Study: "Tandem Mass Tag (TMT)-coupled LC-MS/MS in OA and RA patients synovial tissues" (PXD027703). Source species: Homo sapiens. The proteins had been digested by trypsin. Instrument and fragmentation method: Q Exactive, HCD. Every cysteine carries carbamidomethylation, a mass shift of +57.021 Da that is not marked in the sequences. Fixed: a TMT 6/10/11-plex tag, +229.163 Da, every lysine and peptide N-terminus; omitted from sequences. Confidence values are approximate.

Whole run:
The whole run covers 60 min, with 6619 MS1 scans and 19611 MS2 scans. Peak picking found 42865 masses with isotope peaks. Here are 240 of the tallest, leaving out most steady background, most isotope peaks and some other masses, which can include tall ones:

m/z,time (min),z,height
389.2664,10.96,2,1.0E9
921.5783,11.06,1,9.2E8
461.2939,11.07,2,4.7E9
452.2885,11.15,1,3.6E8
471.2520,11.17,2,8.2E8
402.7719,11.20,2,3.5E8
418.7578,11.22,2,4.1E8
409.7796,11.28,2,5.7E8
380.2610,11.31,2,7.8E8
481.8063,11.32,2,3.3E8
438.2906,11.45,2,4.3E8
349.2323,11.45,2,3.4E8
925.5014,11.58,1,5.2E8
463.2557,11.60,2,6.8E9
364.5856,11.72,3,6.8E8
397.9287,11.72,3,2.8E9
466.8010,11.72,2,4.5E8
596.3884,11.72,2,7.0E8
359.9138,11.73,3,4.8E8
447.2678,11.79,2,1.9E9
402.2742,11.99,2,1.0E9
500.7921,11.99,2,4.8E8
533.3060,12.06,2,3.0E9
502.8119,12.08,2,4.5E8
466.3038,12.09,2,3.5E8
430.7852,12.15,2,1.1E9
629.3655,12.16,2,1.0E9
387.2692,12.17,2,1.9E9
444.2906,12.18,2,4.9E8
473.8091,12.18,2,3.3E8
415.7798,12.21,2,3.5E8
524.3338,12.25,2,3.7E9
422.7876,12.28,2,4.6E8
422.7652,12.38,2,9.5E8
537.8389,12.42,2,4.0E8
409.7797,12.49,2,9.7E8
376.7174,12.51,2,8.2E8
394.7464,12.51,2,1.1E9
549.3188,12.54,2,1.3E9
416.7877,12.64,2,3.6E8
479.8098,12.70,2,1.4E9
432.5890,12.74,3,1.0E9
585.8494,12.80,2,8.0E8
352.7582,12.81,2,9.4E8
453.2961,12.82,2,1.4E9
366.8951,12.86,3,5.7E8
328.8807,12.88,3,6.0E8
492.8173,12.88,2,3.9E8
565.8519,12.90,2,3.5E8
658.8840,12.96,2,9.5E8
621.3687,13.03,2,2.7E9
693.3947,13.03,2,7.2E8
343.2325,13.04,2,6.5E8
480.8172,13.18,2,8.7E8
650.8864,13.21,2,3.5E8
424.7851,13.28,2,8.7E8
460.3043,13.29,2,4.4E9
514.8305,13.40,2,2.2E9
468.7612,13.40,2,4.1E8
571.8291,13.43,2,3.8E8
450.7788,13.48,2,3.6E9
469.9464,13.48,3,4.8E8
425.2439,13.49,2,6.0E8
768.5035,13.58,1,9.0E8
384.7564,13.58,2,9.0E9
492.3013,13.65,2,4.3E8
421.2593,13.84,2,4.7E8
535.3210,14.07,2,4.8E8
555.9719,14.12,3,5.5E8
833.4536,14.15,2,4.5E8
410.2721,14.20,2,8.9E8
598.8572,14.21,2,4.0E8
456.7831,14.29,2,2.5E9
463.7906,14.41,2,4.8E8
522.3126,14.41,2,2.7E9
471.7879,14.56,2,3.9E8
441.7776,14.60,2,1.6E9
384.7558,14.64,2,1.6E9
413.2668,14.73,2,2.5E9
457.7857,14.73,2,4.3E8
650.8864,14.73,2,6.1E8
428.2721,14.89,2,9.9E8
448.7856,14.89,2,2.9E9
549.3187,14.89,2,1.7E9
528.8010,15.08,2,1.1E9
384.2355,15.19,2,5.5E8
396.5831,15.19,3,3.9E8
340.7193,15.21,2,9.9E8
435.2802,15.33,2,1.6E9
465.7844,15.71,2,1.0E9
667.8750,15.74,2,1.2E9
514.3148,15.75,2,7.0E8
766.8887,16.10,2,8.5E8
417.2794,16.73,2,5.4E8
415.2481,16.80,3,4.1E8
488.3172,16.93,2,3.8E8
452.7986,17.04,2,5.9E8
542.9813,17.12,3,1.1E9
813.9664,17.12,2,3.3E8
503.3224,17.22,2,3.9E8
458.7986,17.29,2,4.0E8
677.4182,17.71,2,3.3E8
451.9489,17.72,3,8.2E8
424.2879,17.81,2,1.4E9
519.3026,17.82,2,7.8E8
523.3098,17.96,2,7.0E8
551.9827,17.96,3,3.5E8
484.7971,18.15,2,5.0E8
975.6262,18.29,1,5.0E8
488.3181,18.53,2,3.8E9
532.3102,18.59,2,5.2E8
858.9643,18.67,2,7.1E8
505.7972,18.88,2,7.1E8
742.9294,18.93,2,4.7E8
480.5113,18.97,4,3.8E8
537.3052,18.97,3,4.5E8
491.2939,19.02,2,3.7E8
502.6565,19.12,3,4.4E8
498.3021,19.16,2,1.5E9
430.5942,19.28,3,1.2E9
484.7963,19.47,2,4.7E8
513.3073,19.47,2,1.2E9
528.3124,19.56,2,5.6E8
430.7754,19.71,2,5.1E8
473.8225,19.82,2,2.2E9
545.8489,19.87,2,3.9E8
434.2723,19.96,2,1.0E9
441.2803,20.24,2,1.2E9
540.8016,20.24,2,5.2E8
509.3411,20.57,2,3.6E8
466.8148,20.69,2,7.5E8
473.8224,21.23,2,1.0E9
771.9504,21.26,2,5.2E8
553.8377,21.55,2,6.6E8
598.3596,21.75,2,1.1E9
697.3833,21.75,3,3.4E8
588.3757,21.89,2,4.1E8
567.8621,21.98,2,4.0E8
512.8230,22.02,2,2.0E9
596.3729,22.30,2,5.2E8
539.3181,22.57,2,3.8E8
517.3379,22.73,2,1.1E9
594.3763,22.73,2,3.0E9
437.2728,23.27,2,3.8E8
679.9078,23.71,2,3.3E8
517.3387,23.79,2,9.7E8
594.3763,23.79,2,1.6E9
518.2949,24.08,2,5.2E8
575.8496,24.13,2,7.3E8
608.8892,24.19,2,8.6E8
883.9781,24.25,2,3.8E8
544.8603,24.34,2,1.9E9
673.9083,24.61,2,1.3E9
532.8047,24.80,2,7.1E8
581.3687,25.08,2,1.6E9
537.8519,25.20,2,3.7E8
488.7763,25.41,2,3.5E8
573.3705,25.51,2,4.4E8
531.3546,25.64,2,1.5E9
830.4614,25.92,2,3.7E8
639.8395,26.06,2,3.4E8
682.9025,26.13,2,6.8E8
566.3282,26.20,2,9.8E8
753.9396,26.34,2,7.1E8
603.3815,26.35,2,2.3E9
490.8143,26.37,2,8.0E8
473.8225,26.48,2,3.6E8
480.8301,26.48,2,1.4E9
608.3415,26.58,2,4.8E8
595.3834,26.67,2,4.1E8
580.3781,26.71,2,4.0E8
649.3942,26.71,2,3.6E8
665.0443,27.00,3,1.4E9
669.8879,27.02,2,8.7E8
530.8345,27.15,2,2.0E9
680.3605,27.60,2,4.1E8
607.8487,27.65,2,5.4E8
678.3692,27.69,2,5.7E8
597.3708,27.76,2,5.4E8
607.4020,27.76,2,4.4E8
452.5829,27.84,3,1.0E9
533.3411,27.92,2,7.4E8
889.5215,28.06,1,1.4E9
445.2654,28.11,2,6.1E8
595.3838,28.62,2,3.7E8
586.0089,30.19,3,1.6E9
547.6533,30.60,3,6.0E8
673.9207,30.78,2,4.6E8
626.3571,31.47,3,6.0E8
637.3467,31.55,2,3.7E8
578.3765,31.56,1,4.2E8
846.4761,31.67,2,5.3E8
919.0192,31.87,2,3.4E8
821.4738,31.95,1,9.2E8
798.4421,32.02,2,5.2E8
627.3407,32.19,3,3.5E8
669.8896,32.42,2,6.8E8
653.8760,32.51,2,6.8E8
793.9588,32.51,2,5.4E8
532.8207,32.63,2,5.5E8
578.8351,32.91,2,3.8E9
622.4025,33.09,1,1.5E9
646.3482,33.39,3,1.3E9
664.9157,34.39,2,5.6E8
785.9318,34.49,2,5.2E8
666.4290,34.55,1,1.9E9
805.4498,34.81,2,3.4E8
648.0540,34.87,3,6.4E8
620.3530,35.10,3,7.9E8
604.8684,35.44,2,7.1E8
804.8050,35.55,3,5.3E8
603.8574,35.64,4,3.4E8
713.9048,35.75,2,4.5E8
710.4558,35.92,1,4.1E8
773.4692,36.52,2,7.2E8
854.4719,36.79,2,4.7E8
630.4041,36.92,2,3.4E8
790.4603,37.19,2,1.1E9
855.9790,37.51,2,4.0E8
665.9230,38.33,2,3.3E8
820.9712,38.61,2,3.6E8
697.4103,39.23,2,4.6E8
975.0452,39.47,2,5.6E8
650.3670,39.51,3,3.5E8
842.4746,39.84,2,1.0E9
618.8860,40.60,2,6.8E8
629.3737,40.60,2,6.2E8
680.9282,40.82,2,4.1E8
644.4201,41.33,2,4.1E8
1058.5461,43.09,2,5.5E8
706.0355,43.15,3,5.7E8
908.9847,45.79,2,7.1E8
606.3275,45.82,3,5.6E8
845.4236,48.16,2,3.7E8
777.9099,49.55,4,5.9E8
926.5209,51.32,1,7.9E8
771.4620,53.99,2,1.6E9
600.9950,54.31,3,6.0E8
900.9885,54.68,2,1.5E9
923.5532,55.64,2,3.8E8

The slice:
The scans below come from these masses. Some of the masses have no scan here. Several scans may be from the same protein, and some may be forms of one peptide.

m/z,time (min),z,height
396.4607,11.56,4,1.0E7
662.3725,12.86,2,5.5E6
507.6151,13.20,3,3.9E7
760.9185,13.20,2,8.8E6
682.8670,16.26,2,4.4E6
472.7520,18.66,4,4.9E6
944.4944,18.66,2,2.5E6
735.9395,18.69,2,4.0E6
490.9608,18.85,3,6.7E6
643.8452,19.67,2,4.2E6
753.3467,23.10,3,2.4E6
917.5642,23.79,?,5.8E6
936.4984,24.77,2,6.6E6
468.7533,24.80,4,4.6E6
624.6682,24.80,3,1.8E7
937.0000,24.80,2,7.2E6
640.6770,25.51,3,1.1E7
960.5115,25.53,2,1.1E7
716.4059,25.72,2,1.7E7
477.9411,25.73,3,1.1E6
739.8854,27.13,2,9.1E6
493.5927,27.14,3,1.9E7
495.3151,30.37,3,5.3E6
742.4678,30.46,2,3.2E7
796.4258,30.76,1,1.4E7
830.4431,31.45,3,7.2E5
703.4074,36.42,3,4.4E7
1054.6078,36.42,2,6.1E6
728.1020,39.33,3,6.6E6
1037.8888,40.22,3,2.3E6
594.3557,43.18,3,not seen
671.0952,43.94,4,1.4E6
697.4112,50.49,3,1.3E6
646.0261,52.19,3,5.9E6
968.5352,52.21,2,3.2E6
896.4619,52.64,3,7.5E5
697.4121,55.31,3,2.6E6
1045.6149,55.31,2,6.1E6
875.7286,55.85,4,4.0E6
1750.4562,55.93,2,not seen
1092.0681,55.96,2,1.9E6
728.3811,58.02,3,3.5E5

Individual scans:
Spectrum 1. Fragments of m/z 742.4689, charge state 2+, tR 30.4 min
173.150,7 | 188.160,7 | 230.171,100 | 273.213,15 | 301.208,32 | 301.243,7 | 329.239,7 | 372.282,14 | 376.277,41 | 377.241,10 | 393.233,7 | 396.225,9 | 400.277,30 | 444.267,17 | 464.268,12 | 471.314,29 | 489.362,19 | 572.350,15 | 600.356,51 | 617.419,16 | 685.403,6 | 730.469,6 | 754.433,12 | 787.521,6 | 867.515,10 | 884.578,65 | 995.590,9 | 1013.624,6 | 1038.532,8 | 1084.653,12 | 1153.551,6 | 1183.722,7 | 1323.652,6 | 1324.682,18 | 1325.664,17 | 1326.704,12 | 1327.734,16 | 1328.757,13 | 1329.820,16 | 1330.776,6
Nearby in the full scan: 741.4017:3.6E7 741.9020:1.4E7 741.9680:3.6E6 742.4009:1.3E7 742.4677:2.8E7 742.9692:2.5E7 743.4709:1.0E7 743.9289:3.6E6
Peptide call: AVAEPGIQLK
Chance of being right: 99%
Protein: Thrombospondin-4 (THBS4, P35443) (or a close relative)
Labelled peaks:
230.171 → intact tag
884.578 → y(6)
600.356 → b(4)
376.277 → y(1)
301.208 → b(1)
400.277 → b(2)
471.314 → b(3)
489.362 → y(2)
617.419 → y(3)
273.213 → a(1)
372.282 → a(2)
754.433 → b(6)
1084.653 → y(8)
867.515 → b(7)
995.590 → b(8)
396.225 → int. PGIQ
1183.722 → y(9)
1013.624 → y(7)
787.521 → y(5)

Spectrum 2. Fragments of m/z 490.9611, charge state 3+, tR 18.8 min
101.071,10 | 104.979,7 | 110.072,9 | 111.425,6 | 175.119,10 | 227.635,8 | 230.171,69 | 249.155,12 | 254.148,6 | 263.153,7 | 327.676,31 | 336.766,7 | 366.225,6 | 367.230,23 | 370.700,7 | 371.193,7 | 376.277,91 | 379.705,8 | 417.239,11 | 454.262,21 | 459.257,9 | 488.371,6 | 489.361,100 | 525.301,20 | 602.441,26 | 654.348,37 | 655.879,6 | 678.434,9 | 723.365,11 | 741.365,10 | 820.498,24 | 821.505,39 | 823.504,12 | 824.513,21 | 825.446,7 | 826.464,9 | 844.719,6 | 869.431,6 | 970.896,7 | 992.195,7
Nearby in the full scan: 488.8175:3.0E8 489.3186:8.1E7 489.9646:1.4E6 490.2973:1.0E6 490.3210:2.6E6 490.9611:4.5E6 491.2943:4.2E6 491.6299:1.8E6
Peptide call: HSAESQILK
Chance of being right: 99%
Protein: Nicotinamide N-methyltransferase (NNMT, P40261)
Labelled peaks:
489.361 → y(2)
376.277 → y(1)
230.171 → intact tag
654.348 → b(4)
327.676 → b(4)^2+
602.441 → y(3)
367.230 → b(1)
454.262 → b(2)
525.301 → b(3)
723.365 → b(5)-H2O
741.365 → b(5)
101.071 → imm Q
110.072 → imm H
227.635 → b(2)^2+
263.153 → b(3)^2+
371.193 → b(5)^2+
869.431 → b(6)
254.148 → b(3)-H2O^2+

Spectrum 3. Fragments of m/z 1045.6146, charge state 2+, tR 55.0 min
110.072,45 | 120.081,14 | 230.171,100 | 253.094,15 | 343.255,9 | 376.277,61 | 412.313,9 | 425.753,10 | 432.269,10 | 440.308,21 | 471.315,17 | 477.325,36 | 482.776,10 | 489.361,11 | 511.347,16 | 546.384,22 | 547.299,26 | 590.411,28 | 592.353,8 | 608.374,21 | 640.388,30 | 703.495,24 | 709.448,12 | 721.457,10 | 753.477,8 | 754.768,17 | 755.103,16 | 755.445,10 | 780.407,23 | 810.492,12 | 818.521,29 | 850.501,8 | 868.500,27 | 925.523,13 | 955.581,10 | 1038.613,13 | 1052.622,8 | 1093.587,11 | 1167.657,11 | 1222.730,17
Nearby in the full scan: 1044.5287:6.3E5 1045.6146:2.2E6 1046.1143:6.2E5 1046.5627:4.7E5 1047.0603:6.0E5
Peptide call: PLAEIDGIELTYGIK
Chance of being right: 99%
Protein: Tenascin (TNC, P24821)
Labelled peaks:
230.171 → intact tag
376.277 → y(1)
640.388 → b(4)
868.500 → b(6)
546.384 → y(3)
440.308 → b(2)
1222.730 → y(9)
511.347 → b(3)
925.523 → b(7)
1038.613 → b(8)
709.448 → y(4)
810.492 → y(5)
1167.657 → b(9)
489.361 → y(2)
412.313 → a(2)
1052.622 → y(7)
753.477 → b(5)

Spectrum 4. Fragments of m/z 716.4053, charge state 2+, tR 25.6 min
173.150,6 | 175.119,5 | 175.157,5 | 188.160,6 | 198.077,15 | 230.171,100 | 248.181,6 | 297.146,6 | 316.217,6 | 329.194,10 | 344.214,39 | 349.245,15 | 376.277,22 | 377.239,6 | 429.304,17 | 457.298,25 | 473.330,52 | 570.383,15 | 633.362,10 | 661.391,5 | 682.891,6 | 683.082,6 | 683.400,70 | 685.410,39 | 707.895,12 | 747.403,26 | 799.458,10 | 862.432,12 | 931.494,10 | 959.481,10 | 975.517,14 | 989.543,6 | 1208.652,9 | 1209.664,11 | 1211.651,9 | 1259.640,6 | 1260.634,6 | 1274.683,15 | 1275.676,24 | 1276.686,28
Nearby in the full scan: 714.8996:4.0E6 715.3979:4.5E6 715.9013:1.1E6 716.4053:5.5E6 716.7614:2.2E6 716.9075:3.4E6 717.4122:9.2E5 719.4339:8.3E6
Peptide call: NILDNCPK
Chance of being right: 99%
Protein: Thrombospondin-4 (THBS4, P35443)
Labelled peaks:
230.171 → intact tag
473.330 → y(2)
685.410 → b(4)
344.214 → b(1)
747.403 → y(4)
457.298 → b(2)
376.277 → y(1)
429.304 → a(2)
570.383 → b(3)
975.517 → y(6)
862.432 → y(5)
707.895 → precursor-NH3^2+
633.362 → y(3)
931.494 → a(6)
799.458 → b(5)
959.481 → b(6)
316.217 → a(1)

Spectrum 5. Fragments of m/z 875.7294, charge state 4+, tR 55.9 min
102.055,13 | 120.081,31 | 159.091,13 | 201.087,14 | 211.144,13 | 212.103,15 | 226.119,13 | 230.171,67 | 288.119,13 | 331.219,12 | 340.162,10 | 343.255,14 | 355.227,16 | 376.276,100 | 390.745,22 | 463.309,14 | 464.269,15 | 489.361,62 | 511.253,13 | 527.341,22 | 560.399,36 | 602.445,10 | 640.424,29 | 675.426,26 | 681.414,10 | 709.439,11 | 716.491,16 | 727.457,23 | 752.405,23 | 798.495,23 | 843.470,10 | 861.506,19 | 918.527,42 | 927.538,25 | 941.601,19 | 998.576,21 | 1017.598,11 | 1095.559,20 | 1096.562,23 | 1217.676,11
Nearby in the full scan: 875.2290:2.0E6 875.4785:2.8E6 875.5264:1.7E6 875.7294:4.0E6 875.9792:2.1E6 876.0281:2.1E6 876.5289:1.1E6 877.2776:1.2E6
Peptide call: TPVLSAEASTGETPNLGEVVVAEVGWDALK selected as M+2
Chance of being right: 95%
Protein: Tenascin (TNC, P24821)
Labelled peaks:
376.276 → y(1)
230.171 → intact tag
489.361 → y(2)
918.527 → y(6)
560.399 → y(3)
640.424 → b(4)
675.426 → y(4)
927.538 → b(7)
727.457 → b(5)
798.495 → b(6)
527.341 → b(3)
998.576 → b(8)
861.506 → y(5)
212.103 → int. PN
201.087 → int. AE
102.055 → imm E
159.091 → imm W
288.119 → int. SAE
511.253 → int. PNLGE
331.219 → b(1)
1217.676 → y(9)
1017.598 → y(7)

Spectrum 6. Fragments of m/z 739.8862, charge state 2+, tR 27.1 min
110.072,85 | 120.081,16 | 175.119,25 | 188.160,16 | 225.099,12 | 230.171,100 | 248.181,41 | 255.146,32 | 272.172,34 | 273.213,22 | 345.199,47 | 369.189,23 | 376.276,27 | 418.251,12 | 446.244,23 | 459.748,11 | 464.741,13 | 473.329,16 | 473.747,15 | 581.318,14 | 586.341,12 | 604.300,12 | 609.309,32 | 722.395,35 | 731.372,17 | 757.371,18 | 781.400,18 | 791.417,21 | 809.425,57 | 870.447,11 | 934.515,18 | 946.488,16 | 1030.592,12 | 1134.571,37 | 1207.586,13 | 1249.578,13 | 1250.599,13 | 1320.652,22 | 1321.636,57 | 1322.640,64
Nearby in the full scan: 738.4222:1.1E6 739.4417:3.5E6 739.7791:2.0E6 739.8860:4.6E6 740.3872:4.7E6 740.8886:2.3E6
Peptide call: DTYLSHFNPR
Chance of being right: 99%
Protein: Nicotinamide N-methyltransferase (NNMT, P40261)
Labelled peaks:
230.171 → intact tag
110.072 → imm H
809.425 → b(5)
345.199 → b(1)
1134.571 → y(9)
722.395 → b(4)
272.172 → y(2)
255.146 → y(2)-NH3
609.309 → b(3)
175.119 → y(1)
369.189 → y(3)-NH3
446.244 → b(2)
791.417 → b(5)-H2O
757.371 → y(6)
731.372 → precursor-NH3^2+
120.081 → imm F
946.488 → b(6)
473.747 → b(6)^2+
581.318 → a(3)
464.741 → b(6)-H2O^2+
1207.586 → b(8)
418.251 → a(2)
604.300 → b(8)^2+
225.099 → int. SH
870.447 → y(7)

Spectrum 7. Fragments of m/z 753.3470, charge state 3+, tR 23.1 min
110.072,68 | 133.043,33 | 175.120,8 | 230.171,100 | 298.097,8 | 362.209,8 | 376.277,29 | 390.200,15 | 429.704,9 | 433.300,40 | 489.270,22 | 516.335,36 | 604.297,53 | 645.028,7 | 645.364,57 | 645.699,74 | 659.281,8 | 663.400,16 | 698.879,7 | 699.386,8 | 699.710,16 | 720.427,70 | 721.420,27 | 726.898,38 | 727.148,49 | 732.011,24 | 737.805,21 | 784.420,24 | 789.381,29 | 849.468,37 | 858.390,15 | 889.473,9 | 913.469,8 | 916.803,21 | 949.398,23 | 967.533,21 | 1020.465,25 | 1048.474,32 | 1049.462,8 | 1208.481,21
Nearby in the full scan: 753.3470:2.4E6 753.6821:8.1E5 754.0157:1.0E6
Peptide call: CVN(+0.98)GQCVCHEGFM(+15.99)GK
Chance of being right: 99%
Protein: Tenascin (TNC, P24821)
Labelled peaks:
230.171 → intact tag
720.427 → y(5)-CH4SO
110.072 → imm H
604.297 → b(3)
433.300 → y(2)
849.468 → y(6)-CH4SO
516.335 → y(3)-CH4SO
133.043 → imm C(cam)
1048.474 → b(7)
376.277 → y(1)
789.381 → b(5)
784.420 → y(5)
732.011 → precursor-CH4SO^3+
949.398 → b(6)
489.270 → b(2)
737.805 → b(10)^2+
663.400 → y(4)-CH4SO
390.200 → b(1)
362.209 → a(1)
913.469 → y(6)

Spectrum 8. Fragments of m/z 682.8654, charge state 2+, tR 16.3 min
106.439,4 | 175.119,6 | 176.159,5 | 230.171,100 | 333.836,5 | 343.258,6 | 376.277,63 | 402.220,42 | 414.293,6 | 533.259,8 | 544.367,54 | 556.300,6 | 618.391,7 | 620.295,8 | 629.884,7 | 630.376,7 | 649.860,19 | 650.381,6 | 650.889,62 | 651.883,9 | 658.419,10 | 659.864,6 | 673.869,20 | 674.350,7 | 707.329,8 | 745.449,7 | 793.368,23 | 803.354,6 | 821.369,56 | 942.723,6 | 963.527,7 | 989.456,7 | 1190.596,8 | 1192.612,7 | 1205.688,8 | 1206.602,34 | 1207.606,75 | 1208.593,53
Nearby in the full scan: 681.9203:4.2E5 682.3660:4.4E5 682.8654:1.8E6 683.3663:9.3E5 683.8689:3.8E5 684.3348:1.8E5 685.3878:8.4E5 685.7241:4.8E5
Peptide call: GDMSSNPAK
Chance of being right: 99%
Protein: Tenascin (TNC, P24821)
Labelled peaks:
230.171 → intact tag
376.277 → y(1)
821.369 → b(6)
544.367 → y(3)
402.220 → b(2)
673.869 → precursor-H2O^2+
658.419 → y(4)
707.329 → b(5)
533.259 → b(3)
620.295 → b(4)
989.456 → b(8)
745.449 → y(5)
674.350 → precursor-NH3^2+
963.527 → y(7)
803.354 → b(6)-H2O

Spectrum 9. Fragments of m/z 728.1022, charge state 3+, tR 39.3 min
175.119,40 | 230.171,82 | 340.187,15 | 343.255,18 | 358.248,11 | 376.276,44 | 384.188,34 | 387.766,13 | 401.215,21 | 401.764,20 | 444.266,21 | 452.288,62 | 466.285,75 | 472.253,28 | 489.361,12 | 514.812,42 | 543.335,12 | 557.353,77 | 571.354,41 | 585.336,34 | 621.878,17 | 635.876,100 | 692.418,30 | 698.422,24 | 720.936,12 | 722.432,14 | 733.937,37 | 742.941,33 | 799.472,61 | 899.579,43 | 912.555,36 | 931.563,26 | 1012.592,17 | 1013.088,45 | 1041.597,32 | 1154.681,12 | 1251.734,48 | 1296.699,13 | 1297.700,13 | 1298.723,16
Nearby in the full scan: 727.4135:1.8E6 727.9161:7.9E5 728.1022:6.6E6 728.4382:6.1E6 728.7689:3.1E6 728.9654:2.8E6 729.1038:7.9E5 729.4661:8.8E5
Peptide call: KQSEPLEITLLAPER
Chance of being right: 99%
Protein: Tenascin (TNC, P24821)
Labelled peaks:
635.876 → b(7)^2+
230.171 → intact tag
466.285 → b(4)^2+
799.472 → y(7)
1251.734 → y(11)
514.812 → b(5)^2+
571.354 → b(6)^2+
175.119 → y(1)
733.937 → b(9)-H2O^2+
912.555 → y(8)
384.188 → y(3)-NH3
585.336 → y(5)
742.941 → b(9)^2+
1041.597 → y(9)
692.418 → b(8)^2+
472.253 → y(4)
931.563 → b(4)
698.422 → y(6)
401.215 → y(3)
401.764 → b(3)^2+
340.187 → int. EPL
722.432 → precursor-NH3^3+
1154.681 → y(10)
358.248 → b(2)^2+

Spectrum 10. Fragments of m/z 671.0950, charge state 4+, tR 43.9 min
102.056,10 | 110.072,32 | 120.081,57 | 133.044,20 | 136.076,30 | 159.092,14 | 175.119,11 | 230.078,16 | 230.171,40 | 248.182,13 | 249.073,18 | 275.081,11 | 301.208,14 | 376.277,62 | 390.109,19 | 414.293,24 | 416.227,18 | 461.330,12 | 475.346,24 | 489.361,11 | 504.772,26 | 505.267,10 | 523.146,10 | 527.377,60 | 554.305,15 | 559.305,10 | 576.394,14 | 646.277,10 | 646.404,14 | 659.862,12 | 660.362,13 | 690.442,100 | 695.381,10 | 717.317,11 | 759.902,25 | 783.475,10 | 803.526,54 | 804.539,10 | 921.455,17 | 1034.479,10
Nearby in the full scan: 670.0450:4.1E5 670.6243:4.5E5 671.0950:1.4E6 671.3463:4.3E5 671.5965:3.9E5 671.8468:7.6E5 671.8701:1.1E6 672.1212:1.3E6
Peptide call: ALGISPFHEHAEVVFTAN(+0.98)DSGPR
Chance of being right: 80%
Protein: Transthyretin (TTR, P02766), if the peptide is right
Labelled peaks:
120.081 → imm F
230.171 → intact tag
110.072 → imm H
759.902 → b(12)^2+
414.293 → b(2)
416.227 → y(4)
301.208 → b(1)
660.362 → b(10)^2+ M+1
659.862 → b(10)^2+
175.119 → y(1)
717.317 → y(7)
102.056 → imm E
646.277 → y(6)
695.381 → b(11)^2+

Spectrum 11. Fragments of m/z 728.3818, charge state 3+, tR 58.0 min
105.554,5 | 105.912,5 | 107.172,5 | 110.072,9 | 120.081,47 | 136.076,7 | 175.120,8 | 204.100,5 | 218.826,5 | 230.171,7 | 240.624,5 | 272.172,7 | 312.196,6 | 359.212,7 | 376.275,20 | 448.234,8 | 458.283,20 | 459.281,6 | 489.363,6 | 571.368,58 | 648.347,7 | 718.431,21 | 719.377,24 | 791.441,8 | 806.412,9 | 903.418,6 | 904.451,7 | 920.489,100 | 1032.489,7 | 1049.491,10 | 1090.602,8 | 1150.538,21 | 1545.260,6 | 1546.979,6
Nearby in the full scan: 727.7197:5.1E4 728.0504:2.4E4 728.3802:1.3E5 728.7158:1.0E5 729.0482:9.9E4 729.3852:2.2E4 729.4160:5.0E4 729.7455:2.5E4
Peptide call: EVIFSDITENSATVSWR
Chance of being right: 99%
Protein: Tenascin (TNC, P24821)
Labelled peaks:
920.489 → b(6)
571.368 → b(3)
120.081 → imm F
719.377 → y(6)
718.431 → b(4)
1150.538 → y(10)
458.283 → b(2)
1049.491 → y(9)
806.412 → y(7)
448.234 → y(3)
175.120 → y(1)
230.171 → intact tag
904.451 → y(16)-NH3^2+
1032.489 → y(9)-NH3
359.212 → b(1)
648.347 → y(5)
903.418 → y(8)-NH3

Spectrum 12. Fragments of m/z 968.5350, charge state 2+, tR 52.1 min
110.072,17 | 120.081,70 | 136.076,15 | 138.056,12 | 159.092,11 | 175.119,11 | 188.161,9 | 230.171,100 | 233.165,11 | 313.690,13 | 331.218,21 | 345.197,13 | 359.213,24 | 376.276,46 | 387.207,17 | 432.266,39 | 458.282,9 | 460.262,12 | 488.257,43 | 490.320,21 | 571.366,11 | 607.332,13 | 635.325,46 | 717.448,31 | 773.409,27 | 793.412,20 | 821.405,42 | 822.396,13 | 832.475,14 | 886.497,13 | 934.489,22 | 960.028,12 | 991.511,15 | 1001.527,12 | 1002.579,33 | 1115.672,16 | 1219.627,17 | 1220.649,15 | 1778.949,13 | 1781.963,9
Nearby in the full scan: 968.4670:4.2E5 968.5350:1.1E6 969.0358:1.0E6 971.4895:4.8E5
Peptide call: EEFWLGLDNLNK
Chance of being right: 99%
Protein: Tenascin (TNC, P24821)
Labelled peaks:
230.171 → intact tag
120.081 → imm F
635.325 → b(3)
376.276 → y(1)
488.257 → b(2)
821.405 → b(4)
1002.579 → y(7)
717.448 → y(4)
359.213 → b(1)
934.489 → b(5)
331.218 → a(1)
490.320 → y(2)
793.412 → a(4)
1219.627 → b(8)
1115.672 → y(8)
991.511 → b(6)
832.475 → y(5)
607.332 → a(3)
460.262 → a(2)
960.028 → precursor-NH3^2+
159.092 → imm W

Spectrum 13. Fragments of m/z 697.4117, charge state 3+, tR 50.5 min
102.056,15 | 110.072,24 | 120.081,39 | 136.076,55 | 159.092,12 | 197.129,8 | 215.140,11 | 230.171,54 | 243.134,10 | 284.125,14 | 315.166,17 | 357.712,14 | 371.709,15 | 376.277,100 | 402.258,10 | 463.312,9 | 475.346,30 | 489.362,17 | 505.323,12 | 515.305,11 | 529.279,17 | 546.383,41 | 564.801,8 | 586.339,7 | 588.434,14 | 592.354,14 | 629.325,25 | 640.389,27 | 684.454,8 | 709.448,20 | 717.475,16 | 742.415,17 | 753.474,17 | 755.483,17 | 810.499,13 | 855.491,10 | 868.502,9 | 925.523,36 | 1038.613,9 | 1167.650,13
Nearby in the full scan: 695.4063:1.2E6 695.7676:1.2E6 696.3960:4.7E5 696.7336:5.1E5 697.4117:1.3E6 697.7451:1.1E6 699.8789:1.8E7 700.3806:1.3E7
The same neutral mass as scan 3, in a different charge state, but 4 min earlier. The peaks in common include scan 3's b(7), b(8), b(9), y(1), y(2), y(3), y(4) and y(5).
Peptide call: PLAEIDGIELTYGIK
Chance of being right: 99%
Protein: Tenascin (TNC, P24821)
Labelled peaks:
376.277 → y(1)
136.076 → imm Y
230.171 → intact tag
546.383 → y(3)
925.523 → b(7)
640.389 → b(4)
709.448 → y(4)
489.362 → y(2)
753.474 → b(5)
102.056 → imm E
1167.650 → b(9)
810.499 → y(5)
215.140 → int. LT
243.134 → int. EI
1038.613 → b(8)
868.502 → b(6)
197.129 → int. LT-H2O

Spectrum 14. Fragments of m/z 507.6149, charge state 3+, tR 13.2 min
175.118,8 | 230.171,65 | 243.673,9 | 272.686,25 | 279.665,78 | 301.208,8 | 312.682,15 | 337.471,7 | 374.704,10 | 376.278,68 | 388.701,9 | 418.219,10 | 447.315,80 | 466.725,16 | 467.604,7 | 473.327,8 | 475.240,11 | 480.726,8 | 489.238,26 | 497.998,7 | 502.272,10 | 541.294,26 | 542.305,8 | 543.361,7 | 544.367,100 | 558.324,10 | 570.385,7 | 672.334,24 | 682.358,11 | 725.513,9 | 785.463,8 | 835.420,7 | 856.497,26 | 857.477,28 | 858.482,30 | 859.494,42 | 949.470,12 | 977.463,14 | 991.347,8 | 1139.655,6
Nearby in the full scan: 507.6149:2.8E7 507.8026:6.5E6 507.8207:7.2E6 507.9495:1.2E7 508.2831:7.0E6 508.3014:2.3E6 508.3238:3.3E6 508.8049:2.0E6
Relative to scan 8, this peptide measures about 156.11 Da heavier. Recurring here: scan 8's y(1) and y(3). Shifted by that mass: scan 8's b(2) to 558.324 (b(3) here), b(6) to 977.463 (b(7) here).
Peptide call: RGDMSSNPAK
Chance of being right: 98%
Protein: Tenascin (TNC, P24821)
Labelled peaks:
544.367 → y(3)
447.315 → y(2)
279.665 → b(3)^2+
376.278 → y(1)
230.171 → intact tag
489.238 → b(7)^2+
541.294 → b(3)-NH3
272.686 → y(3)^2+
672.334 → b(4)-NH3
977.463 → b(7)
949.470 → a(7)
558.324 → b(3)
388.701 → b(5)^2+
480.726 → b(7)-NH3^2+

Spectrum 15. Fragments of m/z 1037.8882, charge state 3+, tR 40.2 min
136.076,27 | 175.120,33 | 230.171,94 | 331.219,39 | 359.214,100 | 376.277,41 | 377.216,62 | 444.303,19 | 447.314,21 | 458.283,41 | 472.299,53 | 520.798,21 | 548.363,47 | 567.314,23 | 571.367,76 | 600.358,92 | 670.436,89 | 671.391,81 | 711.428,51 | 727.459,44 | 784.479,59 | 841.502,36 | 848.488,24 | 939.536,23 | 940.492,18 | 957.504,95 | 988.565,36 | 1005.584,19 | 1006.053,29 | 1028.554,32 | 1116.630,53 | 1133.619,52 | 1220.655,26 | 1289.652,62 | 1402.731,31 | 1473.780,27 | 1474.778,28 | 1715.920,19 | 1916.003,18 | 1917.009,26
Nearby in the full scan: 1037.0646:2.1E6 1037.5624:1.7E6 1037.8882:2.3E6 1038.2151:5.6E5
Peptide call: EVIVGPDTTSYSLADLSPSTHYTAK selected as M+1
Chance of being right: 99%
Protein: Tenascin (TNC, P24821)
Labelled peaks:
359.214 → b(1)
230.171 → intact tag
670.436 → b(4)
571.367 → b(3)
1133.619 → y(8)
711.428 → y(4)
548.363 → y(3)
727.459 → b(5)
458.283 → b(2)
376.277 → y(1)
331.219 → a(1)
136.076 → imm Y
1220.655 → y(9)
848.488 → y(5)
939.536 → b(7)
567.314 → y(8)^2+
447.314 → y(2)

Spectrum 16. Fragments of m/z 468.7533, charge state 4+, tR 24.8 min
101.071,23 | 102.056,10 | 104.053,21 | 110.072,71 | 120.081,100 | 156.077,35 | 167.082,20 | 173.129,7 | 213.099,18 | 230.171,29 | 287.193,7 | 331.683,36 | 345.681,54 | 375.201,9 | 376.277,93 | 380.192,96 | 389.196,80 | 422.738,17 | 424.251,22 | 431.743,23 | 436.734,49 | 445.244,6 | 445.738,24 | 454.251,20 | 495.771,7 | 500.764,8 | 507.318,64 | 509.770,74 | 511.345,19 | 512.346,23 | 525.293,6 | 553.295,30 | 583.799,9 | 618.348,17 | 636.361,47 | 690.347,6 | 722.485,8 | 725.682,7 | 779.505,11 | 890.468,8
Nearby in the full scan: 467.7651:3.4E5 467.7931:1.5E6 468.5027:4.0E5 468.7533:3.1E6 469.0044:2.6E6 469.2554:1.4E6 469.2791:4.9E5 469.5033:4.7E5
Peptide call: GHEHSIQFAEMK
Chance of being right: 99%
Protein: Tenascin (TNC, P24821)
Labelled peaks:
120.081 → imm F
380.192 → b(5)-H2O^2+
376.277 → y(1)
389.196 → b(5)^2+
509.770 → b(7)^2+
110.072 → imm H
507.318 → y(2)
345.681 → b(4)^2+
436.734 → b(6)-H2O^2+
636.361 → y(3)
553.295 → b(3)
230.171 → intact tag
445.738 → b(6)^2+
101.071 → imm Q
424.251 → b(2)
104.053 → imm M
618.348 → y(3)-H2O
102.056 → imm E
890.468 → b(6)
500.764 → b(7)-H2O^2+
287.193 → b(1)

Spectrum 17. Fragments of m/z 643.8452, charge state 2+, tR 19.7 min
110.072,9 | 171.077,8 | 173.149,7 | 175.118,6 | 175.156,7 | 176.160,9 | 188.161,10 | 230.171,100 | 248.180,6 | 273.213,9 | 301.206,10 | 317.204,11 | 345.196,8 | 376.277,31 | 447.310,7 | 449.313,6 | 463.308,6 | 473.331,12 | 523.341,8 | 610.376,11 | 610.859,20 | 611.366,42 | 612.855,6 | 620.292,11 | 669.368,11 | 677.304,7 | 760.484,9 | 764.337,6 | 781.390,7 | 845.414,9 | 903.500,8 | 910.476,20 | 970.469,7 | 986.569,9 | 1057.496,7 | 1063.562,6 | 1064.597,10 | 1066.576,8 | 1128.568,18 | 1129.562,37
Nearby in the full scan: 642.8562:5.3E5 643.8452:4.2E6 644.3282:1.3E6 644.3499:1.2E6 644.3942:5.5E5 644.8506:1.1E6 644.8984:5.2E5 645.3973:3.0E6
Peptide call: SACESFK
Chance of being right: 95%
Protein: Nicotinamide N-methyltransferase (NNMT, P40261)
Labelled peaks:
230.171 → intact tag
376.277 → y(1)
610.376 → y(3)
317.204 → b(1)
523.341 → y(2)
970.469 → y(6)
677.304 → b(4)
764.337 → b(5)

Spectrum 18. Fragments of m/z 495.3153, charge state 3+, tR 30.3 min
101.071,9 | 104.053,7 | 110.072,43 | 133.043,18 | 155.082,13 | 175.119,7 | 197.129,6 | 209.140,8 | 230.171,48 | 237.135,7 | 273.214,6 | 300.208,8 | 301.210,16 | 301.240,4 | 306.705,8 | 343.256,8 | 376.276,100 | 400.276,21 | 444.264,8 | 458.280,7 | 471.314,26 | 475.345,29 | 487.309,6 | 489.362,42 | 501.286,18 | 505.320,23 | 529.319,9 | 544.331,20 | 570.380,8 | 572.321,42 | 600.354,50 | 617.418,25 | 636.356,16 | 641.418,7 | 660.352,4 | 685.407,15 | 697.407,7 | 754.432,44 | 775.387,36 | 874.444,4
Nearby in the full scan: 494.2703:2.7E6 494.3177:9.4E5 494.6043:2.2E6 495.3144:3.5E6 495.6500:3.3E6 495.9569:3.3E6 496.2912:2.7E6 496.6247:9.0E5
Same neutral mass as scan 1, at another charge and at about the same time. Shared peaks include scan 1's b(1), b(2), b(3), b(4), b(6), y(1), y(2) and y(3).
Peptide call: AVAEPGIQLK
Chance of being right: 99%
Protein: Thrombospondin-4 (THBS4, P35443) (or a close relative)
Labelled peaks:
376.276 → y(1)
600.354 → b(4)
230.171 → intact tag
754.432 → b(6)
489.362 → y(2)
471.314 → b(3)
617.418 → y(3)
400.276 → b(2)
301.210 → b(1)
155.082 → int. PG
101.071 → imm Q
697.407 → b(5)
273.214 → a(1)

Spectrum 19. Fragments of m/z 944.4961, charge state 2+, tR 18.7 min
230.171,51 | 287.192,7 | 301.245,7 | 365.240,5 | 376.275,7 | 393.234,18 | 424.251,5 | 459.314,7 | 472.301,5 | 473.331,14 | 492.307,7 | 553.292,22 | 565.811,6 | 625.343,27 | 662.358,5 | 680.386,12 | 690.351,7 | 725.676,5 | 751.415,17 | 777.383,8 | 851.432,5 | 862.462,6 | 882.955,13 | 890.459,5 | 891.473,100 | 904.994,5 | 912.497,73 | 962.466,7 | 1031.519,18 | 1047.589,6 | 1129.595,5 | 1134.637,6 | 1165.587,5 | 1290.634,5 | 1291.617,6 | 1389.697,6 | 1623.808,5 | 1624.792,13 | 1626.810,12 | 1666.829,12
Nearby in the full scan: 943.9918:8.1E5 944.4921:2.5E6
Compared with scan 16, this peptide measures about 15.99 Da heavier. Shared peaks include that scan's b(1), b(2), b(3), b(6) and y(1).
Peptide call: GHEHSIQFAEM(+15.99)K
Chance of being right: 90%
Protein: Tenascin (TNC, P24821)
Labelled peaks:
912.497 → precursor-CH4SO^2+
230.171 → intact tag
553.292 → b(3)
777.383 → b(5)
376.275 → y(1)
459.314 → y(2)-CH4SO
690.351 → b(4)
287.192 → b(1)
1134.637 → y(8)-CH4SO
890.459 → b(6)
424.251 → b(2)
662.358 → a(4)
1165.587 → b(8)

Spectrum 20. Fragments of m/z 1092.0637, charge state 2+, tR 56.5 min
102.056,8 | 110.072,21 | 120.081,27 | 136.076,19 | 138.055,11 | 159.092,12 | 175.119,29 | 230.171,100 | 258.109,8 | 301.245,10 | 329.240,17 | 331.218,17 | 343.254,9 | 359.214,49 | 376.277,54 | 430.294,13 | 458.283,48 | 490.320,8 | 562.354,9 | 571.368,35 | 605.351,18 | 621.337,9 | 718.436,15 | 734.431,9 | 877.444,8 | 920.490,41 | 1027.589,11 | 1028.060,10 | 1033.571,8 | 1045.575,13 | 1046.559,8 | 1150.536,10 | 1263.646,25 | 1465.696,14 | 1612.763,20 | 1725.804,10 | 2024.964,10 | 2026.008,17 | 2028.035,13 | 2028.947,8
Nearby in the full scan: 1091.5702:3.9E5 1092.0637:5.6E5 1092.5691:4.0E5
Same neutral mass as scan 11, in a different charge state. Shared peaks include that scan's b(1), b(2), b(3), b(4), b(6), y(1) and y(10).
Peptide call: EVIFSDITENSATVSWR
Chance of being right: 99%
Protein: Tenascin (TNC, P24821)
Labelled peaks:
230.171 → intact tag
359.214 → b(1)
458.283 → b(2)
920.490 → b(6)
571.368 → b(3)
175.119 → y(1)
120.081 → imm F
1612.763 → y(14)
331.218 → a(1)
718.436 → b(4)
1465.696 → y(13)
430.294 → a(2)
159.092 → imm W
1150.536 → y(10)
1033.571 → b(7)
102.056 → imm E

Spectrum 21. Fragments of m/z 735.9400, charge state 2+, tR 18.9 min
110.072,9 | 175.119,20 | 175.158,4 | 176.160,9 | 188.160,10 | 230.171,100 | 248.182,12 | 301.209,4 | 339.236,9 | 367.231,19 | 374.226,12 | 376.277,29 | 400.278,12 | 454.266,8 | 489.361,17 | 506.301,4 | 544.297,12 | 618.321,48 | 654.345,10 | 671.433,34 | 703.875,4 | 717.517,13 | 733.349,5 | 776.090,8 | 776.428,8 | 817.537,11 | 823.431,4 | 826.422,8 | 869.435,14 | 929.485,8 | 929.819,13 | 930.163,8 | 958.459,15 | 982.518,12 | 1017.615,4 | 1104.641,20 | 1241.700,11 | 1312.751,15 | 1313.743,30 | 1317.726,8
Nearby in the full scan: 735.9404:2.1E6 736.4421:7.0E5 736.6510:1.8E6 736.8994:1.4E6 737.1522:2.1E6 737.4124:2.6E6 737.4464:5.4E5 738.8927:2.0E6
Same neutral mass as scan 2, in a different charge state and at about the same time. Recurring here: that scan's b(1), b(2), b(4), b(6), y(1) and y(2).
Peptide call: HSAESQILK
Chance of being right: 99%
Protein: Nicotinamide N-methyltransferase (NNMT, P40261)
Labelled peaks:
230.171 → intact tag
376.277 → y(1)
1104.641 → y(8)
367.231 → b(1)
489.361 → y(2)
869.435 → b(6)
982.518 → b(7)
817.537 → y(5)
654.345 → b(4)
339.236 → a(1)
110.072 → imm H
454.266 → b(2)
1017.615 → y(7)

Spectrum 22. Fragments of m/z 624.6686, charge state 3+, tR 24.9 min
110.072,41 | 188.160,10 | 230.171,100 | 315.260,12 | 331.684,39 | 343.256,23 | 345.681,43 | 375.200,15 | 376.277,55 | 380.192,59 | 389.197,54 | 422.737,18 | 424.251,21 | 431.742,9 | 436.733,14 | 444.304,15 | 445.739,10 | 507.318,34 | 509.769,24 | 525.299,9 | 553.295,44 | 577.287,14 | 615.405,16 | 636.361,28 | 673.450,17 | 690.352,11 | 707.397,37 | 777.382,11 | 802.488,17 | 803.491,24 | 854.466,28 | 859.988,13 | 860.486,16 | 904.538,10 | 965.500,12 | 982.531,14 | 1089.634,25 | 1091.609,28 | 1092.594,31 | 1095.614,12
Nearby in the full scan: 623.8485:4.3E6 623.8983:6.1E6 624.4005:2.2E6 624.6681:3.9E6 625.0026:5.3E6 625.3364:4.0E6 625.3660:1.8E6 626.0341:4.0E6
Same neutral mass as scan 16, in a different charge state and at about the same time. Shared peaks include scan 16's b(3), b(4)^2+, b(5)^2+, b(6)^2+, b(7)^2+, y(1), y(2) and y(3).
Peptide call: GHEHSIQFAEMK
Chance of being right: 99%
Protein: Tenascin (TNC, P24821)
Labelled peaks:
230.171 → intact tag
380.192 → b(5)-H2O^2+
376.277 → y(1)
389.197 → b(5)^2+
553.295 → b(3)
345.681 → b(4)^2+
110.072 → imm H
707.397 → y(4)
507.318 → y(2)
636.361 → y(3)
854.466 → y(5)
509.769 → b(7)^2+
424.251 → b(2)
982.531 → y(6)
436.733 → b(6)-H2O^2+
965.500 → y(6)-NH3
1095.614 → y(7)
777.382 → b(5)
690.352 → b(4)
445.739 → b(6)^2+
525.299 → a(3)

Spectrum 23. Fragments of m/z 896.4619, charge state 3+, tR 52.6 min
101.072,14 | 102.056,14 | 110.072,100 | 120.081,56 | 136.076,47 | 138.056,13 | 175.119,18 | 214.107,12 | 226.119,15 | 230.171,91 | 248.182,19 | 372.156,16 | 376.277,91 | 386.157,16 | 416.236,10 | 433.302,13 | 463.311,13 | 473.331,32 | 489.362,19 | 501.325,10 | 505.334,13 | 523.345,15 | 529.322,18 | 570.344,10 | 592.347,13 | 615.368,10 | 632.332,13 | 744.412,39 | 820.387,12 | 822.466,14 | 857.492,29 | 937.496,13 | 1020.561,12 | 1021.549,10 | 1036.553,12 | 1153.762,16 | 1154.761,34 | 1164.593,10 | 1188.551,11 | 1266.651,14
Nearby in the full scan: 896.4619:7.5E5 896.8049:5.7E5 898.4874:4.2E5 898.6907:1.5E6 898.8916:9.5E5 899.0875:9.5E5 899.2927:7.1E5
Peptide call: GAGSLELYLDCIQVDSVHNLPR selected as M+2
Chance of being right: 45%
Runners-up: GAGSLELYLDCIQ(+0.98)VDSVHNLPR selected as M+1 45%
The 1 Da shift has two readings: isotope or deamidation.
Protein: Thrombospondin-4 (THBS4, P35443)
Labelled peaks for the first candidate:
110.072 → imm H
230.171 → intact tag
136.076 → imm Y
744.412 → b(6)
857.492 → b(7)
175.119 → y(1)
102.056 → imm E
822.466 → y(7)
101.072 → imm Q
937.496 → y(8)
1036.553 → y(9)
1020.561 → b(8)
615.368 → b(5)

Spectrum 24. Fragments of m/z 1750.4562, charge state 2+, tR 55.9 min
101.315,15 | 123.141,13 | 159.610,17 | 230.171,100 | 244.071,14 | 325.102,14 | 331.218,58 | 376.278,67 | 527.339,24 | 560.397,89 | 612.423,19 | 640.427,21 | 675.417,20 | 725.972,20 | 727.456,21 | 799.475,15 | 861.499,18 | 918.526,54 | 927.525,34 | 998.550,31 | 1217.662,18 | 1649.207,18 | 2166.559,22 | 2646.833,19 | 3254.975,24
Peptide call: TPVLSAEASTGETPNLGEVVVAEVGWDALK selected as M+2
Chance of being right: 90%
Protein: Tenascin (TNC, P24821)
Labelled peaks:
230.171 → intact tag
560.397 → y(3)
376.278 → y(1)
331.218 → b(1)
918.526 → y(6)
927.525 → b(7)
527.339 → b(3)
640.427 → b(4)
727.456 → b(5)
675.417 → y(4)
1217.662 → y(9)
861.499 → y(5)

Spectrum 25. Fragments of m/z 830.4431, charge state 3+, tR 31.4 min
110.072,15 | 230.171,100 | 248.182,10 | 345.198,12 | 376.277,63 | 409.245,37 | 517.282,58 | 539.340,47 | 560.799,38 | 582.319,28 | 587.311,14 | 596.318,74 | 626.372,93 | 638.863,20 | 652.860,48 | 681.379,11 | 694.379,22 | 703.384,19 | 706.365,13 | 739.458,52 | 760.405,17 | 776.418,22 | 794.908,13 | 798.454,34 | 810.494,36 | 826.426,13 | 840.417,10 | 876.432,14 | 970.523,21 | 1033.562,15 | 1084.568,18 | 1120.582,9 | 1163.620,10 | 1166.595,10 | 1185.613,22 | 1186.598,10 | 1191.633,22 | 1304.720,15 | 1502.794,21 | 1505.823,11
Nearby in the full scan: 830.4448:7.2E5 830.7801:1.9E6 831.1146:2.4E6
Peptide call: DKDTDSAITNCALSYK
Chance of being right: 99%
Protein: Tenascin (TNC, P24821)
Labelled peaks:
230.171 → intact tag
626.372 → y(3)
596.318 → b(7)^2+
376.277 → y(1)
517.282 → b(5)^2+
739.458 → y(4)
652.860 → b(8)^2+
539.340 → y(2)
560.799 → b(6)^2+
409.245 → b(3)^2+
810.494 → y(5)
694.379 → b(9)-H2O^2+
1185.613 → y(8)
1191.633 → b(7)
970.523 → y(6)
703.384 → b(9)^2+
1084.568 → y(7)
760.405 → b(10)^2+
1033.562 → b(5)
1304.720 → b(8)
587.311 → b(7)-H2O^2+
345.198 → b(1)
840.417 → b(11)^2+
1120.582 → b(6)

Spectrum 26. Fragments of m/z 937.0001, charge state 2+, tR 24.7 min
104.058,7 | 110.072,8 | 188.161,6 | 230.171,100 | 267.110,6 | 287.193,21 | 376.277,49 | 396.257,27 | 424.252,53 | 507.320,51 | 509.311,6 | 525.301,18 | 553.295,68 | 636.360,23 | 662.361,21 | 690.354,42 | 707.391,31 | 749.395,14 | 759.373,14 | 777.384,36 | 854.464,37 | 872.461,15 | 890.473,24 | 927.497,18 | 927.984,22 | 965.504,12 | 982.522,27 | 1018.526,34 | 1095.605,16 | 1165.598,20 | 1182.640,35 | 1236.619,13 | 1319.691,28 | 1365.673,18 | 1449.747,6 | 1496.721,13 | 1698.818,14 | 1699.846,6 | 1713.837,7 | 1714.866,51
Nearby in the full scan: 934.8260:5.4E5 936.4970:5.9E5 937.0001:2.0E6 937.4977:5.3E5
Peptide call: GHEHSIQFAEMK selected as M+1
Chance of being right: 99%
Protein: Tenascin (TNC, P24821)
Labelled peaks:
230.171 → intact tag
553.295 → b(3)
424.252 → b(2)
507.320 → y(2)
376.277 → y(1)
690.354 → b(4)
854.464 → y(5)
777.384 → b(5)
1182.640 → y(8)
1018.526 → b(7)
707.391 → y(4)
1319.691 → y(9)
982.522 → y(6)
396.257 → a(2)
890.473 → b(6)
636.360 → y(3)
927.984 → precursor-NH3^2+
662.361 → a(4)
287.193 → b(1)
1165.598 → b(8)
1365.673 → b(10)
525.301 → a(3)
927.497 → precursor-H2O^2+
1095.605 → y(7)
872.461 → b(6)-H2O
749.395 → a(5)
759.373 → b(5)-H2O
1236.619 → b(9)
1496.721 → b(11)
965.504 → y(6)-NH3
110.072 → imm H
267.110 → int. HE

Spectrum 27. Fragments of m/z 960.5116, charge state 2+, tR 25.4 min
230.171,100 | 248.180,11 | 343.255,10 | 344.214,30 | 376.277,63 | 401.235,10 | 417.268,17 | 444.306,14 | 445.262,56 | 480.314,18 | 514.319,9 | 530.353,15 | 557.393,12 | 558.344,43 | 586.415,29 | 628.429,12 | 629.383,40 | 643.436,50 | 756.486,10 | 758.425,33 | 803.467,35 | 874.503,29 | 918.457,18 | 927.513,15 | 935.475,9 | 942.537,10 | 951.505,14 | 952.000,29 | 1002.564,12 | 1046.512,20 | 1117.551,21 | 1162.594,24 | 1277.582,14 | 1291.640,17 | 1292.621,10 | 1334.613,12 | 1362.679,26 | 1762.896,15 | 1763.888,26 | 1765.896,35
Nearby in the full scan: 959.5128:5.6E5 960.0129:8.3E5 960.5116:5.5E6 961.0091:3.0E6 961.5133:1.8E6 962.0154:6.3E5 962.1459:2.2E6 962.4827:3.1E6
Peptide call: NTIAECQACGPLK
Chance of being right: 99%
Protein: Thrombospondin-4 (THBS4, P35443)
Labelled peaks:
230.171 → intact tag
376.277 → y(1)
445.262 → b(2)
643.436 → y(4)
558.344 → b(3)
629.383 → b(4)
803.467 → y(5)
758.425 → b(5)
344.214 → b(1)
952.000 → precursor-NH3^2+
586.415 → y(3)
874.503 → y(6)
1362.679 → y(10)
1162.594 → y(8)
1117.551 → b(8)
1046.512 → b(7)
918.457 → b(6)
417.268 → a(2)
1291.640 → y(9)
530.353 → a(3)
951.505 → precursor-H2O^2+
1277.582 → b(9)
1334.613 → b(10)
1002.564 → y(7)

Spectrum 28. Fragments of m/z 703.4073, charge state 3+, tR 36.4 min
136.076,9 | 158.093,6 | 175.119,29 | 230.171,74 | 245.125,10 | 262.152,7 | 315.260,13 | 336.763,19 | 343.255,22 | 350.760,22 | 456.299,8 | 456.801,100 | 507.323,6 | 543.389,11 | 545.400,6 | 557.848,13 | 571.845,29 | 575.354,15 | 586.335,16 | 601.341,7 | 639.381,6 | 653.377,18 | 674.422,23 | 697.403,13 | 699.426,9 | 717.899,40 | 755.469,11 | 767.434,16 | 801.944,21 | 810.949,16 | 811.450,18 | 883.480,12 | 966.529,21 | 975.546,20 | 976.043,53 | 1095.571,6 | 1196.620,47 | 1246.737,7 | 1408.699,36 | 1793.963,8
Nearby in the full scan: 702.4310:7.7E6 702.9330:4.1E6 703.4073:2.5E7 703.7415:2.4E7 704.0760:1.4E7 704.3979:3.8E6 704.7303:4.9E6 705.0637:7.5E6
Peptide call: LKPDTEYEVSLISR
Chance of being right: 99%
Protein: Tenascin (TNC, P24821)
Labelled peaks:
456.801 → b(4)^2+
230.171 → intact tag
1196.620 → y(10)
717.899 → b(8)^2+
1408.699 → y(12)
175.119 → y(1)
571.845 → b(6)^2+
674.422 → y(6)
343.255 → b(1)
350.760 → b(2)^2+
966.529 → y(8)
801.944 → b(10)-H2O^2+
653.377 → b(7)^2+
811.450 → b(10)^2+ M+1
810.949 → b(10)^2+
767.434 → b(9)^2+
575.354 → y(5)
315.260 → a(1)
697.403 → precursor-H2O^3+
883.480 → y(13)^2+
245.125 → y(2)-NH3
136.076 → imm Y
262.152 → y(2)
1095.571 → y(9)
158.093 → y(1)-NH3
507.323 → b(5)^2+

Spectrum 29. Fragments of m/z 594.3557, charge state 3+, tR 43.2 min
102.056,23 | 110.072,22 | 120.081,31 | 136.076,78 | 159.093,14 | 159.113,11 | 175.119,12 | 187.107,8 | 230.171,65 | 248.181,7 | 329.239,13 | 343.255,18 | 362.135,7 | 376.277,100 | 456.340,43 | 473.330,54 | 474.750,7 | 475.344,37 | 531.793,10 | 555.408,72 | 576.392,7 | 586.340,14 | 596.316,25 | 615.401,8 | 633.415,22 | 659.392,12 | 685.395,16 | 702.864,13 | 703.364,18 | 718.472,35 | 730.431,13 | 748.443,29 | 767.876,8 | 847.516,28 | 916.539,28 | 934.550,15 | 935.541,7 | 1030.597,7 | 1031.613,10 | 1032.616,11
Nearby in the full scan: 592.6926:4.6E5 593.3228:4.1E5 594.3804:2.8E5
Peptide call: LLVYESVDGTVK
Chance of being right: 99%
Protein: Tenascin (TNC, P24821)
Labelled peaks:
376.277 → y(1)
136.076 → imm Y
555.408 → b(3)
230.171 → intact tag
456.340 → b(2)
475.344 → y(2)
718.472 → b(4)
748.443 → y(5)
916.539 → b(6)-H2O
847.516 → b(5)
102.056 → imm E
633.415 → y(4)
343.255 → b(1)
934.550 → b(6)
730.431 → y(5)-H2O
159.113 → int. SV-CO
187.107 → int. SV
615.401 → y(4)-H2O
576.392 → y(3)

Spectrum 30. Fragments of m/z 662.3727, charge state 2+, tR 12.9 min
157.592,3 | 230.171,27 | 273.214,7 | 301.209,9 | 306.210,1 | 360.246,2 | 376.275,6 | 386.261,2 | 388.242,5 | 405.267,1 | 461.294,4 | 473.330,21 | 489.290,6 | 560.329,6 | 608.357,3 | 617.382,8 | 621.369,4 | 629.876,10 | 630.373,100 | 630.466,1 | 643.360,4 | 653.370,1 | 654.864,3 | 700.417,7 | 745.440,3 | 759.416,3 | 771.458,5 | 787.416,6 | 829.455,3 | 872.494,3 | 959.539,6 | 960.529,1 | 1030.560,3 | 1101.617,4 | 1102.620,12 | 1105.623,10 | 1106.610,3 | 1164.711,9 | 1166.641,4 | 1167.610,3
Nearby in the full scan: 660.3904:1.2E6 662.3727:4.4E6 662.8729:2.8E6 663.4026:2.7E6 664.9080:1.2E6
Peptide call: ASTAM(+15.99)GSPK
Chance of being right: 99%
Protein: a variant or close relative of Tenascin (TNC, P24821)
Labelled peaks:
630.373 → precursor-CH4SO^2+
230.171 → intact tag
473.330 → y(2)
301.209 → b(1)
617.382 → y(4)
273.214 → a(1)
959.539 → y(8)-CH4SO
560.329 → b(4)
787.416 → b(7)-CH4SO
489.290 → b(3)
376.275 → y(1)
388.242 → b(2)
771.458 → y(6)-CH4SO
461.294 → a(3)
643.360 → b(5)-CH4SO
360.246 → a(2)
653.370 → precursor-H2O^2+

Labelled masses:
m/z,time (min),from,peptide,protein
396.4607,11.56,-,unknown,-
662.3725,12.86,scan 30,ASTAM(+15.99)GSPK,a variant or close relative of TNC
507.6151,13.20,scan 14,RGDMSSNPAK,TNC
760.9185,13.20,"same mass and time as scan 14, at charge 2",RGDMSSNPAK,TNC
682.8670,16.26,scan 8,GDMSSNPAK,TNC
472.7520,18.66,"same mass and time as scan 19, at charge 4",GHEHSIQFAEM(+15.99)K,TNC
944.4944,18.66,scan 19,GHEHSIQFAEM(+15.99)K,TNC
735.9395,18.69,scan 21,HSAESQILK,NNMT
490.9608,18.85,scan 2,HSAESQILK,NNMT
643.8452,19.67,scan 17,SACESFK,NNMT
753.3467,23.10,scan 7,CVN(+0.98)GQCVCHEGFM(+15.99)GK,TNC
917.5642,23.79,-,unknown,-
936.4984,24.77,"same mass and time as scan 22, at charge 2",GHEHSIQFAEMK,TNC
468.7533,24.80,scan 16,GHEHSIQFAEMK,TNC
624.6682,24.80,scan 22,GHEHSIQFAEMK,TNC
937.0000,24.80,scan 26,GHEHSIQFAEMK selected as M+1,TNC
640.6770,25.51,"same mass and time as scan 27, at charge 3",NTIAECQACGPLK,THBS4
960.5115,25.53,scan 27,NTIAECQACGPLK,THBS4
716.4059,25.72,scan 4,NILDNCPK,THBS4
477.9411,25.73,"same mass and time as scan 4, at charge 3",NILDNCPK,THBS4
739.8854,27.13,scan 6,DTYLSHFNPR,NNMT
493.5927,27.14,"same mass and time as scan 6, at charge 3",DTYLSHFNPR,NNMT
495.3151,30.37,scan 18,AVAEPGIQLK,THBS4 (or a close relative)
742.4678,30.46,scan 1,AVAEPGIQLK,THBS4 (or a close relative)
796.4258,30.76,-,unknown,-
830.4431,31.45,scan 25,DKDTDSAITNCALSYK,TNC
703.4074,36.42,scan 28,LKPDTEYEVSLISR,TNC
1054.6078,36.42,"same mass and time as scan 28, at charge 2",LKPDTEYEVSLISR,TNC
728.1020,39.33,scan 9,KQSEPLEITLLAPER,TNC
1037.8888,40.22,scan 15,EVIVGPDTTSYSLADLSPSTHYTAK selected as M+1,TNC
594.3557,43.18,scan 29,LLVYESVDGTVK,TNC
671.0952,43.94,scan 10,ALGISPFHEHAEVVFTAN(+0.98)DSGPR (uncertain),"TTR, if the peptide is right"
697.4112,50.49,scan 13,PLAEIDGIELTYGIK,TNC
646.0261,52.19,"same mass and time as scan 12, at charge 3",EEFWLGLDNLNK,TNC
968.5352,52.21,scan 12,EEFWLGLDNLNK,TNC
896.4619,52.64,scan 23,GAGSLELYLDCIQVDSVHNLPR selected as M+2 (uncertain),THBS4
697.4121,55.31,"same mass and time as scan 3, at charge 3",PLAEIDGIELTYGIK,TNC
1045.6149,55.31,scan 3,PLAEIDGIELTYGIK,TNC
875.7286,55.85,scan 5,TPVLSAEASTGETPNLGEVVVAEVGWDALK selected as M+2,TNC
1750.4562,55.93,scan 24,TPVLSAEASTGETPNLGEVVVAEVGWDALK selected as M+2,TNC
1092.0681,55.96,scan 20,EVIFSDITENSATVSWR,TNC
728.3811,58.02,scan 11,EVIFSDITENSATVSWR,TNC

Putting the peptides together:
- Scans 1, 4, 18, 23 and 27: 4 peptides of Thrombospondin-4 (THBS4, P35443). These scans cover residues 137-158, 253-265, 577-584 and 828-837 of its 961 residues. 1 of the peptides could also come from a close relative.
- Scans 2, 6, 17 and 21: 3 peptides of Nicotinamide N-methyltransferase (NNMT, P40261). These scans cover residues 9-18, 31-39 and 73-79 of its 264 residues.
- Scans 3, 5, 7, 8, 9, 11, 12, 13, 14, 15, 16, 19, 20, 22, 24, 25, 26, 28, 29 and 30: 14 peptides of Tenascin (TNC, P24821) or of its close relatives.